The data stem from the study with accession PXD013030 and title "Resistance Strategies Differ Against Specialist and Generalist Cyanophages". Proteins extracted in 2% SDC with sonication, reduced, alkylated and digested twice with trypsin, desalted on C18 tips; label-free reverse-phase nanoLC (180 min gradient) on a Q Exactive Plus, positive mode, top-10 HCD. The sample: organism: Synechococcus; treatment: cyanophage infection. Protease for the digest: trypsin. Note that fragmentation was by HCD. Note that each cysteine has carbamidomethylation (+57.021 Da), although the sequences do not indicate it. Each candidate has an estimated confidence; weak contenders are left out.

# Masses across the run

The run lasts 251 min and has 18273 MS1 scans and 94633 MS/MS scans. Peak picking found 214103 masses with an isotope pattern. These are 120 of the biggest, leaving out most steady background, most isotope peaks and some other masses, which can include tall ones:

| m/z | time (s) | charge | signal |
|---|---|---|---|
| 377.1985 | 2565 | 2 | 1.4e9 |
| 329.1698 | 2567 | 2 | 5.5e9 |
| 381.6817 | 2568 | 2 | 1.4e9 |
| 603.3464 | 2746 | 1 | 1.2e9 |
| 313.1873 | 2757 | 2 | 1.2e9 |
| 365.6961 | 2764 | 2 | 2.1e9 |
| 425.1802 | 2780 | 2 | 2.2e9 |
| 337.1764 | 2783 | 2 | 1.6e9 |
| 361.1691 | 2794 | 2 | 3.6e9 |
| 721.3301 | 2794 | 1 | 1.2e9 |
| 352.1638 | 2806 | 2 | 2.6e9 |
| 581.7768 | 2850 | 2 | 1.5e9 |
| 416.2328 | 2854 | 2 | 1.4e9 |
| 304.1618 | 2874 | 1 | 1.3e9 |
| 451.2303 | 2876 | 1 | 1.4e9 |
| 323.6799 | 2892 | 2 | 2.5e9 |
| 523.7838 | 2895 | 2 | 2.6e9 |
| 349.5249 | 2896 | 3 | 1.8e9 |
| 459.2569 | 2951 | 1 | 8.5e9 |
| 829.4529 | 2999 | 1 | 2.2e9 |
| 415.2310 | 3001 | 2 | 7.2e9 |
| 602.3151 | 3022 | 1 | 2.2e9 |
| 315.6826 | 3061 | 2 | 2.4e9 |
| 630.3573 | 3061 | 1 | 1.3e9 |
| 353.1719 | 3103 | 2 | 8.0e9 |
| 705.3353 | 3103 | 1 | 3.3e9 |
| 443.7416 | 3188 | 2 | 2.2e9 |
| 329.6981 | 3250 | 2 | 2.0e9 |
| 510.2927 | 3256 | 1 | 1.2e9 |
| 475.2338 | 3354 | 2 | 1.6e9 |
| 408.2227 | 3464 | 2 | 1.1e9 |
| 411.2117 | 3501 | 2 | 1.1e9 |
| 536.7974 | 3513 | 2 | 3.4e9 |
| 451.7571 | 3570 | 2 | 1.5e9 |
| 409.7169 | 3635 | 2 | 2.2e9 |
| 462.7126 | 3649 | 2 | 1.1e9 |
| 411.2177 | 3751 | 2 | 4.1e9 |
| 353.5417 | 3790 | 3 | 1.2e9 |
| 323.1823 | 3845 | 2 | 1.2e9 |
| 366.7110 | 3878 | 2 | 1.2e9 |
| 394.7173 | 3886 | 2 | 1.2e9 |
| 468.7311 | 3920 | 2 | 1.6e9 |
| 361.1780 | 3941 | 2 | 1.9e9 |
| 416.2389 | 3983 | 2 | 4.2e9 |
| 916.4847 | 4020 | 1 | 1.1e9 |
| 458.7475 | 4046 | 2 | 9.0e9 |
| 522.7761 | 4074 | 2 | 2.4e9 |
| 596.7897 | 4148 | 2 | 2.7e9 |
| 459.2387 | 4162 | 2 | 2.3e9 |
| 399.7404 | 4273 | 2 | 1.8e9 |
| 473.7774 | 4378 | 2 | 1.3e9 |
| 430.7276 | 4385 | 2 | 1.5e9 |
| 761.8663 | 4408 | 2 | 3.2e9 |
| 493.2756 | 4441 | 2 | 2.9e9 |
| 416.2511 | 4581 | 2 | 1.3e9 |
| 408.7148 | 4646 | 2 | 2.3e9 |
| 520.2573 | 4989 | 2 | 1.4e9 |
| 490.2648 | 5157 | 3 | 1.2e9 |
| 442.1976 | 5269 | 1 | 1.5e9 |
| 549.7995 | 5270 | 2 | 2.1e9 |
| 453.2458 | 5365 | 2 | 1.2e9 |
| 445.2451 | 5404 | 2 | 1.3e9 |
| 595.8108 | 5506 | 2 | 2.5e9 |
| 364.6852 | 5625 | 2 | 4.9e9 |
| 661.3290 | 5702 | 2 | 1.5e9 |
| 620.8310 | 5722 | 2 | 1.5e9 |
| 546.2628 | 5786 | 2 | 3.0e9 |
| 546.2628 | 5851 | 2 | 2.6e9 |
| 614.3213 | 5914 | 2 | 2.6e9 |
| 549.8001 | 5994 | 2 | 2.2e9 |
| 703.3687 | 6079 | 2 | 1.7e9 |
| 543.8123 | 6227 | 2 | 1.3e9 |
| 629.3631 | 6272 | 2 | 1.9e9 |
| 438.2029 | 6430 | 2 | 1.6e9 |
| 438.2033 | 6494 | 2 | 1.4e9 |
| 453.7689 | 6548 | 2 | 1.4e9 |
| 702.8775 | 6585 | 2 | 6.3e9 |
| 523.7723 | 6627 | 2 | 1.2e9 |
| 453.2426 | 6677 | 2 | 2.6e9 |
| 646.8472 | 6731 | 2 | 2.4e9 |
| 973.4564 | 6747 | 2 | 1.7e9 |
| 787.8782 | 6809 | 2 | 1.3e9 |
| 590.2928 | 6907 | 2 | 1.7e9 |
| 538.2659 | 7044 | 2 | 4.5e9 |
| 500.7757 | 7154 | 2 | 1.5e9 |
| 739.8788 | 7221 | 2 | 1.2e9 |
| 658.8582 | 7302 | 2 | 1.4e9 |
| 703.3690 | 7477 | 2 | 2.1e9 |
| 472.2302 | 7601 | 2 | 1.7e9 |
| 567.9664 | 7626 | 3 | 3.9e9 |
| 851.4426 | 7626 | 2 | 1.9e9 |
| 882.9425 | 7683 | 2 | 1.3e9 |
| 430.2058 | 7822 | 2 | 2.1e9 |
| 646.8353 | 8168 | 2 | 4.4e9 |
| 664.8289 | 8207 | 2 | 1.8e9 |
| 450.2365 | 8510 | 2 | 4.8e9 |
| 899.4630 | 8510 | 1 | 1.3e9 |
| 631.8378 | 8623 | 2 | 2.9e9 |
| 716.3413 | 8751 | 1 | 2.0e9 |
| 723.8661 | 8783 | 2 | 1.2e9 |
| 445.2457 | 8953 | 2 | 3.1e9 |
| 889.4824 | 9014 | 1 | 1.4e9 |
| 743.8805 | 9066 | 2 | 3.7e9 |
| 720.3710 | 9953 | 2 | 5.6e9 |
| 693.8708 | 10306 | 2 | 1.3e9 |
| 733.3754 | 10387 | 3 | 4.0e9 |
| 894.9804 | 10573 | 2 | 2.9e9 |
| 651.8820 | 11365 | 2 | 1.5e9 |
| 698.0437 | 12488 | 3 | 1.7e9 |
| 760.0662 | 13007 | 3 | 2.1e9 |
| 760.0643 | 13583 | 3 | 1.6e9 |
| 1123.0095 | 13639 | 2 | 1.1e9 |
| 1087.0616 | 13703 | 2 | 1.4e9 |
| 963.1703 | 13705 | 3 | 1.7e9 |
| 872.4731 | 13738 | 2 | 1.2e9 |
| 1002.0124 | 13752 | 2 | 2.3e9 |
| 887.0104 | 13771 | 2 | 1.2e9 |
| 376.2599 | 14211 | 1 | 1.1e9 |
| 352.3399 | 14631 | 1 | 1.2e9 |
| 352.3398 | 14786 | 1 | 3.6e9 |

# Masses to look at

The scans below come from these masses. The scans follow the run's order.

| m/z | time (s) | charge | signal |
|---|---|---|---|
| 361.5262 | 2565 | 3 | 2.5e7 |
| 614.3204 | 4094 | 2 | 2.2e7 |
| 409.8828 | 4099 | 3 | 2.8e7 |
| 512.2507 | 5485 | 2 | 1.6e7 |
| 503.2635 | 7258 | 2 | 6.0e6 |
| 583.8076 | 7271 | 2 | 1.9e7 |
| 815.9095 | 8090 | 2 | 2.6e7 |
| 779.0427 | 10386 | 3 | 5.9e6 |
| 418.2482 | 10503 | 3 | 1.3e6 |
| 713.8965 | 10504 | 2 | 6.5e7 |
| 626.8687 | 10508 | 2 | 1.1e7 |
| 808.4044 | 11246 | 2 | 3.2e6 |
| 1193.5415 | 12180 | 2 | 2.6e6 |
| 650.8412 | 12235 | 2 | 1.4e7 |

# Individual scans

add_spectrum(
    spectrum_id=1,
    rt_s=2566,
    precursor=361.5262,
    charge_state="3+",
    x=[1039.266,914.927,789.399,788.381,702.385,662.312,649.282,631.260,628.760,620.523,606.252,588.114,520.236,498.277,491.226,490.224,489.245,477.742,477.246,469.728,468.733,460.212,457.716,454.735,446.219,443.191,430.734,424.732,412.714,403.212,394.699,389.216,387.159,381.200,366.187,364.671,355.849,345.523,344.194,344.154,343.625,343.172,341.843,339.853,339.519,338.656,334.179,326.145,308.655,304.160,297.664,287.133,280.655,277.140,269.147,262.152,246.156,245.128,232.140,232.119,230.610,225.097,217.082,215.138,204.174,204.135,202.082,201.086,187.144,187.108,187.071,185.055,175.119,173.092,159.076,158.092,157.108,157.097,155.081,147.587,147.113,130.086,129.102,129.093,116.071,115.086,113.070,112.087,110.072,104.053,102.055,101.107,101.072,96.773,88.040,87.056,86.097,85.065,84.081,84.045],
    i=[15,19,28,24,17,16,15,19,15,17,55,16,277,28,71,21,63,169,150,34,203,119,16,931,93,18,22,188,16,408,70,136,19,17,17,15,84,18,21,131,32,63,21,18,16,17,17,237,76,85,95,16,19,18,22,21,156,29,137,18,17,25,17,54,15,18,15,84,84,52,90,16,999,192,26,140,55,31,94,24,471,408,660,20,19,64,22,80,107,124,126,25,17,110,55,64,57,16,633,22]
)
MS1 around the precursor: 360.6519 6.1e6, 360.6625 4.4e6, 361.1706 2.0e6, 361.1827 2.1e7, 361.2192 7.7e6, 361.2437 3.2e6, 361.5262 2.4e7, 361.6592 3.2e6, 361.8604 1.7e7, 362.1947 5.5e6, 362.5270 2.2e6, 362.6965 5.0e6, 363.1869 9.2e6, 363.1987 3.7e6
Annotation: -
Ranked matches: no peptide assigned

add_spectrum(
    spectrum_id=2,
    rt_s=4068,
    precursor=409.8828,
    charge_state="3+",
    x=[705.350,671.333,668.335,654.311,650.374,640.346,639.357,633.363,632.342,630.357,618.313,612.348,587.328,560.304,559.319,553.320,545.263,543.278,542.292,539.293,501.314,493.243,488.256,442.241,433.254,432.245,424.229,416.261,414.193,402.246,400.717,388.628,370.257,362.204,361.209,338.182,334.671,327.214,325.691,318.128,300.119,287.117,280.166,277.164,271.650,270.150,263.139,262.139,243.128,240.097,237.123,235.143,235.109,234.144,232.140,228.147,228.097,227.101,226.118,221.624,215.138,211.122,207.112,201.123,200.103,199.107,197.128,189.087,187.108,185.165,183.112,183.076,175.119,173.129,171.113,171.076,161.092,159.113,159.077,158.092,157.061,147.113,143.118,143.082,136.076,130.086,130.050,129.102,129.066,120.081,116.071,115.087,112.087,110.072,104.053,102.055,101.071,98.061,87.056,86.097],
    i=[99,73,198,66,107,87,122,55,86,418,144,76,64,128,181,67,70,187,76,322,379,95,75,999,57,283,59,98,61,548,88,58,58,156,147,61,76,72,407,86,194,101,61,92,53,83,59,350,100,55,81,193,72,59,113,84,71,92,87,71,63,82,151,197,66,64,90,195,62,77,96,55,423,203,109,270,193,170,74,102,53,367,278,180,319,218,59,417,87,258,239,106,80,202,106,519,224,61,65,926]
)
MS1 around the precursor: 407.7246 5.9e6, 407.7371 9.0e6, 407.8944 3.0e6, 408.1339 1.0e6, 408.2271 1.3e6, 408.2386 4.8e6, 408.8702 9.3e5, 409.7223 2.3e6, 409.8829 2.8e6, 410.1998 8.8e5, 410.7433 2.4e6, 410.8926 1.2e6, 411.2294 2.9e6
Annotation: 101.071 immonium Q; 102.055 immonium E; 112.087 immonium R-NH3; 129.102 y1-H2O; 130.086 y1-NH3; 147.113 y1; 211.122 b2-NH3; 221.624 b4^2; 228.147 b2; 262.139 y2; 270.150 b5^2; 271.650 y5-H2O^2; 327.214 b3; 334.671 b6^2; 361.209 y3; 424.229 b4-H2O; 432.245 y4; 442.241 b4; 539.293 b5; 542.292 y5-H2O; 543.278 y5-NH3; 560.304 y5; 668.335 b6; 671.333 y6-H2O
Ranked matches: {"ARVDPEQAVDK": 0.99}

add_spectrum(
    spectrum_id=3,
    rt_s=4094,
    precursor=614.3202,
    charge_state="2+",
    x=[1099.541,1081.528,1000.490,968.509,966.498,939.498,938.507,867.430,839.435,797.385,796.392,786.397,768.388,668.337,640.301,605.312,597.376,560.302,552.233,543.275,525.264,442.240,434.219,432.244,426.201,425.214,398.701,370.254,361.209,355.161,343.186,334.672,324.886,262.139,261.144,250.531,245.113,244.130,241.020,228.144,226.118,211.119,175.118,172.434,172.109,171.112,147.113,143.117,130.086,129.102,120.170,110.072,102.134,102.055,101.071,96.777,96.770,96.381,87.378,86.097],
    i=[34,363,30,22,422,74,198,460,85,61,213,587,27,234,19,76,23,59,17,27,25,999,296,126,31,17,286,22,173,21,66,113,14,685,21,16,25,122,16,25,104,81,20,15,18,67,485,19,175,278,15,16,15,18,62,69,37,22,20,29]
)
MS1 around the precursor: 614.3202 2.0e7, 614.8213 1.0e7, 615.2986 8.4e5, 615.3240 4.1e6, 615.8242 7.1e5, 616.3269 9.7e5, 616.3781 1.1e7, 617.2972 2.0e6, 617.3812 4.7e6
Same neutral mass as scan 2, in a different charge state and at about the same time. Recurring here: that scan's b4, b6, b6^2, y1, y2, y3, y4 and y5.
Annotation: 101.071 immonium Q; 102.055 immonium E; 129.102 y1-H2O; 130.086 y1-NH3; 143.117 internal AV-CO; 147.113 y1; 171.112 internal AV; 211.119 b2-NH3; 228.144 b2; 244.130 y2-H2O; 245.113 y2-NH3; 261.144 b5-H2O^2; 262.139 y2; 334.672 b6^2; 355.161 internal PEQ; 361.209 y3; 398.701 b7^2; 425.214 b4-NH3; 432.244 y4; 434.219 b8^2; 442.240 b4; 525.264 internal PEQAV; 543.275 y5-NH3; 560.302 y5; 605.312 p-H2O^2; 668.337 b6; 768.388 y7-H2O; 786.397 y7; 796.392 b7; 839.435 a8; 867.430 b8; 938.507 a9; 966.498 b9; 1000.490 y9; 1081.528 b10
Ranked matches: {"ARVDPEQAVDK": 0.99}

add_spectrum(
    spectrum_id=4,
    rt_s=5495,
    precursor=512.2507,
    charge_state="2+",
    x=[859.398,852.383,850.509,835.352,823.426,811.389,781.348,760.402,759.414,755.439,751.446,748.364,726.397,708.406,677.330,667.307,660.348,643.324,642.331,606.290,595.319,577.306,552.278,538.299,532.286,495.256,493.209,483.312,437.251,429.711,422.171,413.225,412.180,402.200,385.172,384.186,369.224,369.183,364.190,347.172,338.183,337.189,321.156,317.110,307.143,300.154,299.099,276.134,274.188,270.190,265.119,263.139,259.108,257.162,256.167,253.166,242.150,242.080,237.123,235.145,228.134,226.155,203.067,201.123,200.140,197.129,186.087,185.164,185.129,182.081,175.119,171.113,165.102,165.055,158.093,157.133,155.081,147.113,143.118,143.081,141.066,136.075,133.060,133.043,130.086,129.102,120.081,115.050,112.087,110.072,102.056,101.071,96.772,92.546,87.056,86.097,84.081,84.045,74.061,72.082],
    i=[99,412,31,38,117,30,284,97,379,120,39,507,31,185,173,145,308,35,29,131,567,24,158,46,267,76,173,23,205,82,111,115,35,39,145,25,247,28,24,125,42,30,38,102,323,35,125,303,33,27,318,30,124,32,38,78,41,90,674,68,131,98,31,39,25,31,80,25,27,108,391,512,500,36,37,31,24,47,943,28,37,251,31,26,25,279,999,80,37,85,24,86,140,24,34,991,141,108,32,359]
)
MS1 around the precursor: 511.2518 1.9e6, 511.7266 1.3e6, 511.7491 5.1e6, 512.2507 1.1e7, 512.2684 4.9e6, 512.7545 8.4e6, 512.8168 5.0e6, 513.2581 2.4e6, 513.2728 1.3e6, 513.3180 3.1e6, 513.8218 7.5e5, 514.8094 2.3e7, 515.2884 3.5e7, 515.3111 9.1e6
Annotation: 84.045 immonium Q-NH3; 84.081 immonium K-NH3; 86.097 immonium L/I; 101.071 immonium Q; 120.081 immonium F; 129.102 y1-H2O; 130.086 y1-NH3; 133.043 immonium C(cam); 147.113 y1; 256.167 internal AAL; 259.108 b2-NH3; 276.134 b2; 300.154 internal LAD; 307.143 y2; 347.172 b3; 422.171 y3; 429.711 y8-H2O^2; 493.209 y4; 606.290 y5; 677.330 y6; 748.364 y7; 859.398 y8-NH3
Ranked matches: {"FQAALADCK": 0.99}

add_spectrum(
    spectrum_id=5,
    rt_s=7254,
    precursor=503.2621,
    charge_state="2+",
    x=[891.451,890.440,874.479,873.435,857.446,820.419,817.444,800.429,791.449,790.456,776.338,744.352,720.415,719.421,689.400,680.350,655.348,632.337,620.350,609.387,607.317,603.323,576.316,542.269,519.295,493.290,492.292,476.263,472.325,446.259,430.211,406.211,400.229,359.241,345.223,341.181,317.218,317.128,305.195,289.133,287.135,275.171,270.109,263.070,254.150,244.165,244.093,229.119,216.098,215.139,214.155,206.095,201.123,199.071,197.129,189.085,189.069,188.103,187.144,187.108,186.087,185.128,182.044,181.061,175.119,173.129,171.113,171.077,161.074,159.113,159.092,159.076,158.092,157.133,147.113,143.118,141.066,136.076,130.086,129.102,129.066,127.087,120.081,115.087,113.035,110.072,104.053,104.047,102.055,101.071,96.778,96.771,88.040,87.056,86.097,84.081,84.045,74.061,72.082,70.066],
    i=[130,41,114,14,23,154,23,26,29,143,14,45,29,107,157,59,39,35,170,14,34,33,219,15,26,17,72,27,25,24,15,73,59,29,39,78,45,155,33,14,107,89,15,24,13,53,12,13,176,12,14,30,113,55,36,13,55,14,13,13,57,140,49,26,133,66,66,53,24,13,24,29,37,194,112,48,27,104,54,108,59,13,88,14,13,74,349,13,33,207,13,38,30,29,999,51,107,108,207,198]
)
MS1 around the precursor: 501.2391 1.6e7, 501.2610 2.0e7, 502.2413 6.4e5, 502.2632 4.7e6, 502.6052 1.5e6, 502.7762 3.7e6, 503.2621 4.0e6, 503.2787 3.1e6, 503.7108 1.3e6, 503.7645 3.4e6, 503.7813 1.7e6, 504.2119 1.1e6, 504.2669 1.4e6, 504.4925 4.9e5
Annotation: 84.045 immonium Q-NH3; 84.081 immonium K-NH3; 86.097 immonium L/I; 101.071 immonium Q; 104.053 immonium M; 129.102 y1-H2O; 130.086 y1-NH3; 147.113 y1; 161.074 a2; 189.069 b2; 201.123 y2-NH3; 275.171 y3; 289.133 a3; 317.128 b3; 406.211 y4; 430.211 b4; 519.295 y5; 576.316 y6; 689.400 y7; 800.429 y8-NH3; 857.446 y9-NH3; 874.479 y9
Ranked matches: {"MGQIGLMGAK": 0.90}

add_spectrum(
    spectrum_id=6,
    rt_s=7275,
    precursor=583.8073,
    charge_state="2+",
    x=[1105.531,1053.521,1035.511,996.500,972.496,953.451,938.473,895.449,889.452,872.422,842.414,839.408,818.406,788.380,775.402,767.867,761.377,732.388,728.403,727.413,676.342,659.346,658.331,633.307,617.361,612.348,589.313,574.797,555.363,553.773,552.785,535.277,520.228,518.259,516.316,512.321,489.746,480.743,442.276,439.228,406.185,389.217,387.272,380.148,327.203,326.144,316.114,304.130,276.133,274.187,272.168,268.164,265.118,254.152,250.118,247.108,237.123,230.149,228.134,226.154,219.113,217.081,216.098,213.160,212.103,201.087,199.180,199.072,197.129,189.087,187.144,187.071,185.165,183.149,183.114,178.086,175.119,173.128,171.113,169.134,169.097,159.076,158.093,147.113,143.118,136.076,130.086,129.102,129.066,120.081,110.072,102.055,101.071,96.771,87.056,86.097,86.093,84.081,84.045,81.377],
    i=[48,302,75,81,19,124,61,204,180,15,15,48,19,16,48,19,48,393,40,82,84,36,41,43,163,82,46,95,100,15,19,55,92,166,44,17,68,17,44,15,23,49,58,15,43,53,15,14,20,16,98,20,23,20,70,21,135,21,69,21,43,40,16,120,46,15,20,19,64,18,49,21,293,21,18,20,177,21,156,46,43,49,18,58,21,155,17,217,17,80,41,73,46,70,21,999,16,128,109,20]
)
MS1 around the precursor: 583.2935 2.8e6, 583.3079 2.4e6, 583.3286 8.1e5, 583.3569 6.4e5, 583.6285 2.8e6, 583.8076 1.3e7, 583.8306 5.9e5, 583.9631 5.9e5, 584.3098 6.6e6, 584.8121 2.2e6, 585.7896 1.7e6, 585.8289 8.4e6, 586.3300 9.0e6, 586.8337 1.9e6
Annotation: 84.045 immonium E-H2O; 86.097 immonium L/I; 102.055 immonium E; 136.076 immonium Y; 143.118 a2; 158.093 y1-NH3; 159.076 internal GT; 171.113 b2; 175.119 y1; 185.165 internal LV-CO; 189.087 internal DT-CO; 199.072 internal DT-H2O; 213.160 internal LV; 217.081 internal DT; 237.123 internal TY-CO; 247.108 internal TY-H2O; 254.152 b3-H2O; 265.118 internal TY; 274.187 y2; 380.148 internal TYD; 387.272 y3; 439.228 y7-H2O^2; 489.746 y8-H2O^2; 516.316 y4; 518.259 y9-H2O^2; 574.797 p-H2O^2; 617.361 y5; 732.388 y6; 895.449 y7; 996.500 y8; 1035.511 y9-H2O; 1053.521 y9
Ranked matches: {"IGTYDTELVR": 0.99}

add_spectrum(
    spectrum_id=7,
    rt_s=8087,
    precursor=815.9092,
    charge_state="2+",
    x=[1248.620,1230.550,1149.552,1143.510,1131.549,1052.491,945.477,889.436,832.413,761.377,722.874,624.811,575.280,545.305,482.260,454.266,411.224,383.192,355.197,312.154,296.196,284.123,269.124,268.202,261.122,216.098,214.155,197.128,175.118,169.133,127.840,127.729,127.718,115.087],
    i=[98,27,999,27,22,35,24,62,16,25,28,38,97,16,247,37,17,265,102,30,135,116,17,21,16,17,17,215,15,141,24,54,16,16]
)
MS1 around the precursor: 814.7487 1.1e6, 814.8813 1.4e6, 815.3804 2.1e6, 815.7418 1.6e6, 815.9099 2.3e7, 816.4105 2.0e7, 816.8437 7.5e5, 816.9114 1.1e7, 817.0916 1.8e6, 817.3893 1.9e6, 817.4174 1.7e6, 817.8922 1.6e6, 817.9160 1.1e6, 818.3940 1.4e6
Annotation: -
Ranked matches: no confident match

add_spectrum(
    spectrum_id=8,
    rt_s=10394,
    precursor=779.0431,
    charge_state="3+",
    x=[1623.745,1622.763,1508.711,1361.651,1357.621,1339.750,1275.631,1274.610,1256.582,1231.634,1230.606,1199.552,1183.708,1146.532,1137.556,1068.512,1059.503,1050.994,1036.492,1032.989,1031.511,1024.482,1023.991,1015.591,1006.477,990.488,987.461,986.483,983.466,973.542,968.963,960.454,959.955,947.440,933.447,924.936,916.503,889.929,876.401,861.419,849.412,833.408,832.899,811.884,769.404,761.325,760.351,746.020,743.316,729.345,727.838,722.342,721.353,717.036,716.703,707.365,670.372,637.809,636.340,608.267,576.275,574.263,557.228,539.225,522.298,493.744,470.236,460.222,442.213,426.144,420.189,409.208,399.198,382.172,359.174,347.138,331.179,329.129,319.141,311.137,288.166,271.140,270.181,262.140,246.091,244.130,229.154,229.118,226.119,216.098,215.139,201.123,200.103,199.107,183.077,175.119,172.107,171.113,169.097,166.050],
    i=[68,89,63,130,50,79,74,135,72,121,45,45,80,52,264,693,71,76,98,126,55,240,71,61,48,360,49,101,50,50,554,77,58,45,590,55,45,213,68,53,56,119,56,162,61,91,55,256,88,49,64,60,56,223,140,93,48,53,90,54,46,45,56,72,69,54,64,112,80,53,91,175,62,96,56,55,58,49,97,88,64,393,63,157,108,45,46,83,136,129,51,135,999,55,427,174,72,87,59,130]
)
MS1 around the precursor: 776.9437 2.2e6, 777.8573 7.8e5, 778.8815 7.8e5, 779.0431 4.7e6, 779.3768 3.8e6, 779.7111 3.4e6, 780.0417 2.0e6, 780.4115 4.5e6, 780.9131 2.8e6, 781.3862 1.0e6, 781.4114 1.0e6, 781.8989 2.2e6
Annotation: 244.130 y2-H2O; 262.140 y2; 409.208 y3; 522.298 y4; 636.340 y5; 637.809 y11^2; 707.365 y6; 811.884 y14^2; 876.401 y15^2; 990.488 y9; 1137.556 y10; 1274.610 y11; 1361.651 y12; 1508.711 y13; 1622.763 y14
Ranked matches: {"DALARGENFSHFGPEANLFDK": 0.99}

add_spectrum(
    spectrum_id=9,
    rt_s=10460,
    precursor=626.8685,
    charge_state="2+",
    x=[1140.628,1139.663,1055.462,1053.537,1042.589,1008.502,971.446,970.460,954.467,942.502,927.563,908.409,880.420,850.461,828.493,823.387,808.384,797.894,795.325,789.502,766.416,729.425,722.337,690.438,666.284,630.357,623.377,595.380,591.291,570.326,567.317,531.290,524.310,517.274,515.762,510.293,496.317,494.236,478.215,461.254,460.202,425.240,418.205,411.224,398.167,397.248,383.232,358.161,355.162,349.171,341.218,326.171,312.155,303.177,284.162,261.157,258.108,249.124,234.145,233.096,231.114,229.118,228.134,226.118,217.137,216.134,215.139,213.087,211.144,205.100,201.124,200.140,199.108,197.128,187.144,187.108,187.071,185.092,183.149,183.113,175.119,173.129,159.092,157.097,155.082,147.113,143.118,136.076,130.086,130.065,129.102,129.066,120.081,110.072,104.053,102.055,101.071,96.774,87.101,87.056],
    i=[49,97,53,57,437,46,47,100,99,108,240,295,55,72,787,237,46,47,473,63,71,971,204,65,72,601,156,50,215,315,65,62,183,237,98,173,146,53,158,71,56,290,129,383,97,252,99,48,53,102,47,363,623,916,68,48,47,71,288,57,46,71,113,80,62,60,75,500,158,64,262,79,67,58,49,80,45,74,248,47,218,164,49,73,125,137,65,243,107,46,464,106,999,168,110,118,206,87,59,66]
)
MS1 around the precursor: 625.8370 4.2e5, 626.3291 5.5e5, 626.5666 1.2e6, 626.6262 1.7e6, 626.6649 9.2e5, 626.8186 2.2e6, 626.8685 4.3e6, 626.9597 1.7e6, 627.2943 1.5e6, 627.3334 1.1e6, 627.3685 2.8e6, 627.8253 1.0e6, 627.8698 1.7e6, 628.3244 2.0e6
Annotation: 101.071 immonium Q; 175.119 y1; 183.149 a2; 211.144 b2; 303.177 y2; 312.155 internal PDV; 326.171 b3; 397.248 a4; 411.224 internal PDVV; 418.205 y3; 425.240 b4; 496.317 a5; 510.293 internal PDVVV; 517.274 y4; 524.310 b5; 570.326 y10^2; 595.380 a6; 623.377 b6; 630.357 y5; 729.425 y6; 828.493 y7; 927.563 y8; 1042.589 y9
Ranked matches: {"LPDVVVLVDQR": 0.60, "IPDVVVLVDQR": 0.30, "LPDVVVIVDQR": 0.05}
Mass alone cannot separate the I and L versions.

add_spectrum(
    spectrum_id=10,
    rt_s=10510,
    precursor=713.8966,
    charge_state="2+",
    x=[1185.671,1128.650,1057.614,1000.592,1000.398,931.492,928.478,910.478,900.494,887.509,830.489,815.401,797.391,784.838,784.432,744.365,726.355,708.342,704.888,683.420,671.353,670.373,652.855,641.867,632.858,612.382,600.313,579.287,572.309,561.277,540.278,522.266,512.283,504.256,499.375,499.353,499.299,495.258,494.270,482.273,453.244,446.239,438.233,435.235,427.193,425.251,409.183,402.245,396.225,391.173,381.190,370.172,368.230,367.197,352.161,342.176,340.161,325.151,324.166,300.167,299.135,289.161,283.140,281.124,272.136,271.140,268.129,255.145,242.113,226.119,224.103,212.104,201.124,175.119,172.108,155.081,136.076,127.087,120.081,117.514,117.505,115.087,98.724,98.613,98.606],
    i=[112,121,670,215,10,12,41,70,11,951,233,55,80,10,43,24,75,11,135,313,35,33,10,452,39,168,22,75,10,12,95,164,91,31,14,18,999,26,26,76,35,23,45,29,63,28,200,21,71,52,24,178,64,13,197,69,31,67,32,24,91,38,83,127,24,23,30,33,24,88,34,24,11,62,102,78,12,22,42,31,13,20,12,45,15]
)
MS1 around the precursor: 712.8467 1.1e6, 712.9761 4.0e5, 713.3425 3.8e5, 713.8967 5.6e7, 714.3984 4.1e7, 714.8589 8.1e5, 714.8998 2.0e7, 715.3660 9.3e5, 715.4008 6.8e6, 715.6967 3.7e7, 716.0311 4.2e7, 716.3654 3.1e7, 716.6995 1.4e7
Annotation: 120.081 immonium F; 127.087 internal GP-CO; 155.081 internal GP; 175.119 y1; 212.104 internal GPG; 224.103 b3-H2O; 226.119 internal PGA; 242.113 b3; 271.140 a4; 272.136 y2-NH3; 281.124 b4-H2O; 283.140 internal GPGA; 289.161 y2; 299.135 b4; 342.176 a5; 352.161 b5-H2O; 370.172 b5; 396.225 internal PGAGL; 402.245 y3; 409.183 b6-H2O; 427.193 b6; 453.244 internal PGAGLG; 482.273 y4-NH3; 499.299 y4; 512.283 a7; 522.266 b7-H2O; 540.278 b7; 579.287 b8-H2O; 612.382 y5; 641.867 y13^2; 670.373 y14^2; 683.420 y6; 704.888 p-H2O^2; 726.355 b9-H2O; 744.365 b9; 797.391 b10-H2O; 815.401 b10; 830.489 y7; 887.509 y8; 910.478 b11-H2O; 1000.592 y9; 1057.614 y10; 1128.650 y11; 1185.671 y12
Ranked matches: {"SGPGAGLGFAIPINR": 0.99}

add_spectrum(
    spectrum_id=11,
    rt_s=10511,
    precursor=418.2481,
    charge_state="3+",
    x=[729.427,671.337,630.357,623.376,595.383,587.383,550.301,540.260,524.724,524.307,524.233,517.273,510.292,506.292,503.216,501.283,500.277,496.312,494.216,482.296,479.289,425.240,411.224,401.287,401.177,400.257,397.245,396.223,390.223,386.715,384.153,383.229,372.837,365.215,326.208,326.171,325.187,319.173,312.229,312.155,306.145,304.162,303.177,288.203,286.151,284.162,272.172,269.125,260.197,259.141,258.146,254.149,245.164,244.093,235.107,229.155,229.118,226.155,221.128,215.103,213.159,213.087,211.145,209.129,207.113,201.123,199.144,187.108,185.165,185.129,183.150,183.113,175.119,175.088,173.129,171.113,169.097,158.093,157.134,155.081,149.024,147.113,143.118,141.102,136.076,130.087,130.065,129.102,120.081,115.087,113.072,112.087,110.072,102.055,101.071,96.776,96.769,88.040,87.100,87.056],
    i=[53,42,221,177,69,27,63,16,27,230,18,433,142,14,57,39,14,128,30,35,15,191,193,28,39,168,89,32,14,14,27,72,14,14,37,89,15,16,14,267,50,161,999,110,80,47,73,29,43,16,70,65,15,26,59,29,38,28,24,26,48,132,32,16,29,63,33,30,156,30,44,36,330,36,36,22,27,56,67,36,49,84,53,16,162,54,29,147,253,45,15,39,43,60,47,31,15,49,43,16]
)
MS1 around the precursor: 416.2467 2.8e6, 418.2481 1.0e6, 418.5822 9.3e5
Annotation: 88.040 immonium D; 101.071 immonium Q; 112.087 immonium R-NH3; 158.093 y1-NH3; 175.119 y1; 183.150 a2; 211.145 b2; 259.141 y4^2; 286.151 y2-NH3; 303.177 y2; 312.155 internal PDV; 312.229 internal VVL; 326.171 b3; 365.215 y6^2; 397.245 a4; 401.177 y3-NH3; 411.224 internal PDVV; 425.240 b4; 496.312 a5; 506.292 b5-H2O; 510.292 internal PDVVV; 517.273 y4; 524.307 b5; 595.383 a6; 623.376 b6; 630.357 y5; 729.427 y6
Ranked matches: {"LPDVVVLVDQR": 0.60, "IPDVVVLVDQR": 0.30, "LPDVVVIVDQR": 0.05}
Mass alone cannot separate the I and L versions.

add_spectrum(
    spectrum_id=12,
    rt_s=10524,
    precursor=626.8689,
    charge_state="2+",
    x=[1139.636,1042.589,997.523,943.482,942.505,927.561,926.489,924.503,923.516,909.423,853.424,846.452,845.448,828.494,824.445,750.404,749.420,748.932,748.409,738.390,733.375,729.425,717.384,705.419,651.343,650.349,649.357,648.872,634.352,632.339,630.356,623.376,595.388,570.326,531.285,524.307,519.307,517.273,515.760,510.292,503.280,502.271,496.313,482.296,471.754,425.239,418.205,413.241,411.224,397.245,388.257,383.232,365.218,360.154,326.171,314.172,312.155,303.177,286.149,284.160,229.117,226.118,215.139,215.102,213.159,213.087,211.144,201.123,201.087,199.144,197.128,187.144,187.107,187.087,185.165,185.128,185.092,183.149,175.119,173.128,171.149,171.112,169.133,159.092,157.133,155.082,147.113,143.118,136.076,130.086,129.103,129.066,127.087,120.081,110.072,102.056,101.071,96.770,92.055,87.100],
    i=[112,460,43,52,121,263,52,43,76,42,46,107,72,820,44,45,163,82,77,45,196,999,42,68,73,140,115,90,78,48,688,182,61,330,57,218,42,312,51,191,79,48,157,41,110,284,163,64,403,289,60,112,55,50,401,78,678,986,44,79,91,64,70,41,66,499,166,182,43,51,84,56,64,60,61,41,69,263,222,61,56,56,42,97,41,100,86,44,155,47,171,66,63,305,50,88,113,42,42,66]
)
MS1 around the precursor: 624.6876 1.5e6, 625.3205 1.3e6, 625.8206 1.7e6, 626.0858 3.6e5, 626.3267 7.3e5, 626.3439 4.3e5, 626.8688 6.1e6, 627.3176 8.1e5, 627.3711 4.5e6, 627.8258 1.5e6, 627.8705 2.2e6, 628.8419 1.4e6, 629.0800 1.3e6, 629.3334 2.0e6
Annotation: 101.071 immonium Q; 171.149 internal VV-CO; 175.119 y1; 183.149 a2; 185.092 internal PD-CO; 185.165 internal VL-CO; 187.107 internal DV-CO; 199.144 internal VV; 211.144 b2; 213.087 internal PD; 213.159 internal VL; 215.102 internal DV; 286.149 y2-NH3; 303.177 y2; 312.155 internal PDV; 314.172 internal DVV; 326.171 b3; 365.218 y6^2; 397.245 a4; 411.224 internal PDVV; 413.241 internal DVVV; 418.205 y3; 425.239 b4; 496.313 a5; 510.292 internal PDVVV; 517.273 y4; 524.307 b5; 570.326 y10^2; 623.376 b6; 630.356 y5; 729.425 y6; 828.494 y7; 927.561 y8; 1042.589 y9; 1139.636 y10
Ranked matches: {"LPDVVVLVDQR": 0.60, "IPDVVVLVDQR": 0.30, "LPDVVVIVDQR": 0.05}
Mass alone cannot separate the I and L versions.

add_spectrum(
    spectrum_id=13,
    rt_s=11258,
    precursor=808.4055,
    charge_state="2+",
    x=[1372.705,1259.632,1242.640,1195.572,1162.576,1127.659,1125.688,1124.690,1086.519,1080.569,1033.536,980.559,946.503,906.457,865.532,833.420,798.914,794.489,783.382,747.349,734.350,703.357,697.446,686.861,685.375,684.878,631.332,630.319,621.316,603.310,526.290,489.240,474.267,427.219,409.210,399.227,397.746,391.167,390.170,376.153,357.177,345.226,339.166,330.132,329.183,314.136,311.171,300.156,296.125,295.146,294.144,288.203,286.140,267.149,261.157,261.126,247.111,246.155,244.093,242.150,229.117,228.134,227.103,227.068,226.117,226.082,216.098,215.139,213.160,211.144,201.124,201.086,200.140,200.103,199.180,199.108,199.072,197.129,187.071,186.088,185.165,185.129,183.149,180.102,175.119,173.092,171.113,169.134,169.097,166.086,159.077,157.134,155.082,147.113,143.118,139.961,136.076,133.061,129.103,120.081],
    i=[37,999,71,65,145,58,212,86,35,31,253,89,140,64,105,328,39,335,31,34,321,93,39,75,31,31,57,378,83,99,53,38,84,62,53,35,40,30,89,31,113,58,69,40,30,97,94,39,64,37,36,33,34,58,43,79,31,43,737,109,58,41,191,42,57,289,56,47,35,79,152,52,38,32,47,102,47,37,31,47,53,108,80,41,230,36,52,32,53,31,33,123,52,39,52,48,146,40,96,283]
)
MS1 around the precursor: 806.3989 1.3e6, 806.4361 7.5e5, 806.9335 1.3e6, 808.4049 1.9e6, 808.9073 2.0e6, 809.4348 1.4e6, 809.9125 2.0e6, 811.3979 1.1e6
Annotation: 143.118 internal VA-CO; 171.113 internal VA; 175.119 y1; 183.149 internal LP-CO; 185.165 internal LV-CO; 199.108 internal PE-CO; 200.140 internal NL-CO; 201.124 internal SL; 211.144 internal LP; 213.160 internal LV; 216.098 a2; 226.082 b2-H2O; 227.068 b2-NH3; 227.103 internal PE; 228.134 internal NL; 229.117 internal EV; 244.093 b2; 246.155 y2; 296.125 internal PES-H2O; 300.156 internal EVA; 314.136 internal PES; 329.183 a3; 339.166 b3-H2O; 345.226 y3; 357.177 b3; 427.219 internal LPES; 474.267 y4; 526.290 internal PESLV; 603.310 y5; 621.316 y11-H2O^2; 630.319 y11^2; 686.861 y12^2; 734.350 y6; 783.382 b7; 833.420 y7; 946.503 y8; 1033.536 y9; 1162.576 y10; 1259.632 y11; 1372.705 y12
Ranked matches: {"ENLPESLVMEEVAR": 0.99}

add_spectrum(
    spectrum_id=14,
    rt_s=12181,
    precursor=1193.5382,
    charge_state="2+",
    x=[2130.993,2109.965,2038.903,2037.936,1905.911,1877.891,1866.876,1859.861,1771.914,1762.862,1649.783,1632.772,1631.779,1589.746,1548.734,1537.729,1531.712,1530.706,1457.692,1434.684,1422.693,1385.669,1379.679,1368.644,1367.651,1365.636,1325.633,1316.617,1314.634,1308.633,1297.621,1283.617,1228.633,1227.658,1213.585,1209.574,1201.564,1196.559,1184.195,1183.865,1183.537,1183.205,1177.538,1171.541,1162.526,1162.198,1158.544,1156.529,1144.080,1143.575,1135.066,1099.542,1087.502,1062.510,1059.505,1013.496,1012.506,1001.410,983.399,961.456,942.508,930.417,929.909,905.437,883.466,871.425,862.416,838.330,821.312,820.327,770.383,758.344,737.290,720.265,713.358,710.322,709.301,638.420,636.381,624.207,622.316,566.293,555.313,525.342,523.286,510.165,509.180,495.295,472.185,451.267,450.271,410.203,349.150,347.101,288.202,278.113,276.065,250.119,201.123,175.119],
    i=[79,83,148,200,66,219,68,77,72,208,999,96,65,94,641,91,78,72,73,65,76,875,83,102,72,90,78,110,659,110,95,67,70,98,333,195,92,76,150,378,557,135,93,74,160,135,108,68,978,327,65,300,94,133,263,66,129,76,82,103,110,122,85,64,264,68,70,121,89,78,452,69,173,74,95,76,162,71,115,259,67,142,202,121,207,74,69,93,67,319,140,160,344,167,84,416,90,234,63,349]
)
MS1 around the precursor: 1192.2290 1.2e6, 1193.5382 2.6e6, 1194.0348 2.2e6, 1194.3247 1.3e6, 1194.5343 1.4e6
Annotation: 175.119 y1; 250.119 a2; 276.065 internal CD; 278.113 b2; 288.202 y2; 347.101 internal ACD; 349.150 b3; 451.267 y3; 509.180 b4; 510.165 internal YACD; 566.293 y4; 624.207 b5; 709.301 a6; 713.358 y5; 720.265 b6-NH3; 737.290 b6; 770.383 y6; 820.327 b7-H2O; 821.312 b7-NH3; 883.466 y7; 983.399 b8-H2O; 1001.410 b8; 1012.506 y8; 1099.542 y9; 1196.559 y10-NH3; 1213.585 y10; 1314.634 y11; 1367.651 y12-H2O; 1368.644 y12-NH3; 1385.669 y12; 1531.712 y13-NH3; 1548.734 y13; 1631.779 y14-H2O; 1632.772 y14-H2O isotope; 1649.783 y14; 1762.862 y15; 1877.891 y16; 2037.936 y17
Ranked matches: {"NYACDITYATNSELGFDYLR": 0.99}

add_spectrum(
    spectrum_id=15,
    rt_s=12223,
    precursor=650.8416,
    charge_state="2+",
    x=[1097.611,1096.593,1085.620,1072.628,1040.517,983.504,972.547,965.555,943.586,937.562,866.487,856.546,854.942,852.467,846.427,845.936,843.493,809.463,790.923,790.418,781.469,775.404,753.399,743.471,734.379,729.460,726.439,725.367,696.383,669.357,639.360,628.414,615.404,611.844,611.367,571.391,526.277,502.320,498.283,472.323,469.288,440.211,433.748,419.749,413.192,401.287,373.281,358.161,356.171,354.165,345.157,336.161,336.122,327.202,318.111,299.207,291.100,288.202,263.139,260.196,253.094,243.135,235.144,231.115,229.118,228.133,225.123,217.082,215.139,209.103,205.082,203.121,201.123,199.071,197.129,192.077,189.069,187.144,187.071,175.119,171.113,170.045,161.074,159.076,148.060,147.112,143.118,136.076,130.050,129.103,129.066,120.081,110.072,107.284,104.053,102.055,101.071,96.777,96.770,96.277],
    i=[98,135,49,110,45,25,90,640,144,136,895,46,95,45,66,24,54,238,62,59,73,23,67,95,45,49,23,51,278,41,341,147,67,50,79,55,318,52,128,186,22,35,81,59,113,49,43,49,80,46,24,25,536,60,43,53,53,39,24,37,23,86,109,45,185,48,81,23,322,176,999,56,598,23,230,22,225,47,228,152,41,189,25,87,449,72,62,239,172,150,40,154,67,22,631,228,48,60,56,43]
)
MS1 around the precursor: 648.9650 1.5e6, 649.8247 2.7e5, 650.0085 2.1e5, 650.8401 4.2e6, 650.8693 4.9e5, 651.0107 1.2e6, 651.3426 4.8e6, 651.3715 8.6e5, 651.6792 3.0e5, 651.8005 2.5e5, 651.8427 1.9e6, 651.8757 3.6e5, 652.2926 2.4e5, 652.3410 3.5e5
Annotation: 102.055 immonium E; 104.053 immonium M; 110.072 immonium H; 120.081 immonium F; 130.050 y1-H2O; 143.118 internal GL-CO; 148.060 y1; 161.074 internal MG-CO; 171.113 internal GL; 187.071 y2-H2O; 189.069 internal MG; 203.121 internal VM-CO; 205.082 y2; 209.103 b2; 228.133 internal GLG; 231.115 internal VM; 318.111 y3-H2O; 327.202 internal GLGV; 336.122 y3; 345.157 internal GVMG; 356.171 b3; 413.192 b4; 433.748 b9^2; 498.283 a5; 526.277 b5; 611.367 a6; 639.360 b6; 696.383 b7; 775.404 y8; 781.469 a8; 809.463 b8; 866.487 b9; 937.562 a10; 965.555 b10; 1096.593 b11
Ranked matches: {"AHFGLIGLGVMGE": 0.99}

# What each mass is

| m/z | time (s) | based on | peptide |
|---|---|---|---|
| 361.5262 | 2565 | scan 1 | unknown |
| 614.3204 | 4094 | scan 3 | ARVDPEQAVDK |
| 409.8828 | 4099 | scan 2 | ARVDPEQAVDK |
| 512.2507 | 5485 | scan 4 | FQAALADCK |
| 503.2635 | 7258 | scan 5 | MGQIGLMGAK |
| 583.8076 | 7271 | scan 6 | IGTYDTELVR |
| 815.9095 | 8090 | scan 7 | unknown |
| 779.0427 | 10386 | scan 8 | DALARGENFSHFGPEANLFDK |
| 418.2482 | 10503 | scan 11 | LPDVVVLVDQR (I or L uncertain) |
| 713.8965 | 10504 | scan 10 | SGPGAGLGFAIPINR |
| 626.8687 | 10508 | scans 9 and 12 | LPDVVVLVDQR (I or L uncertain) |
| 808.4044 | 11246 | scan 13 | ENLPESLVMEEVAR |
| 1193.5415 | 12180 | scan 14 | NYACDITYATNSELGFDYLR |
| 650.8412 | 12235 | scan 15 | AHFGLIGLGVMGE |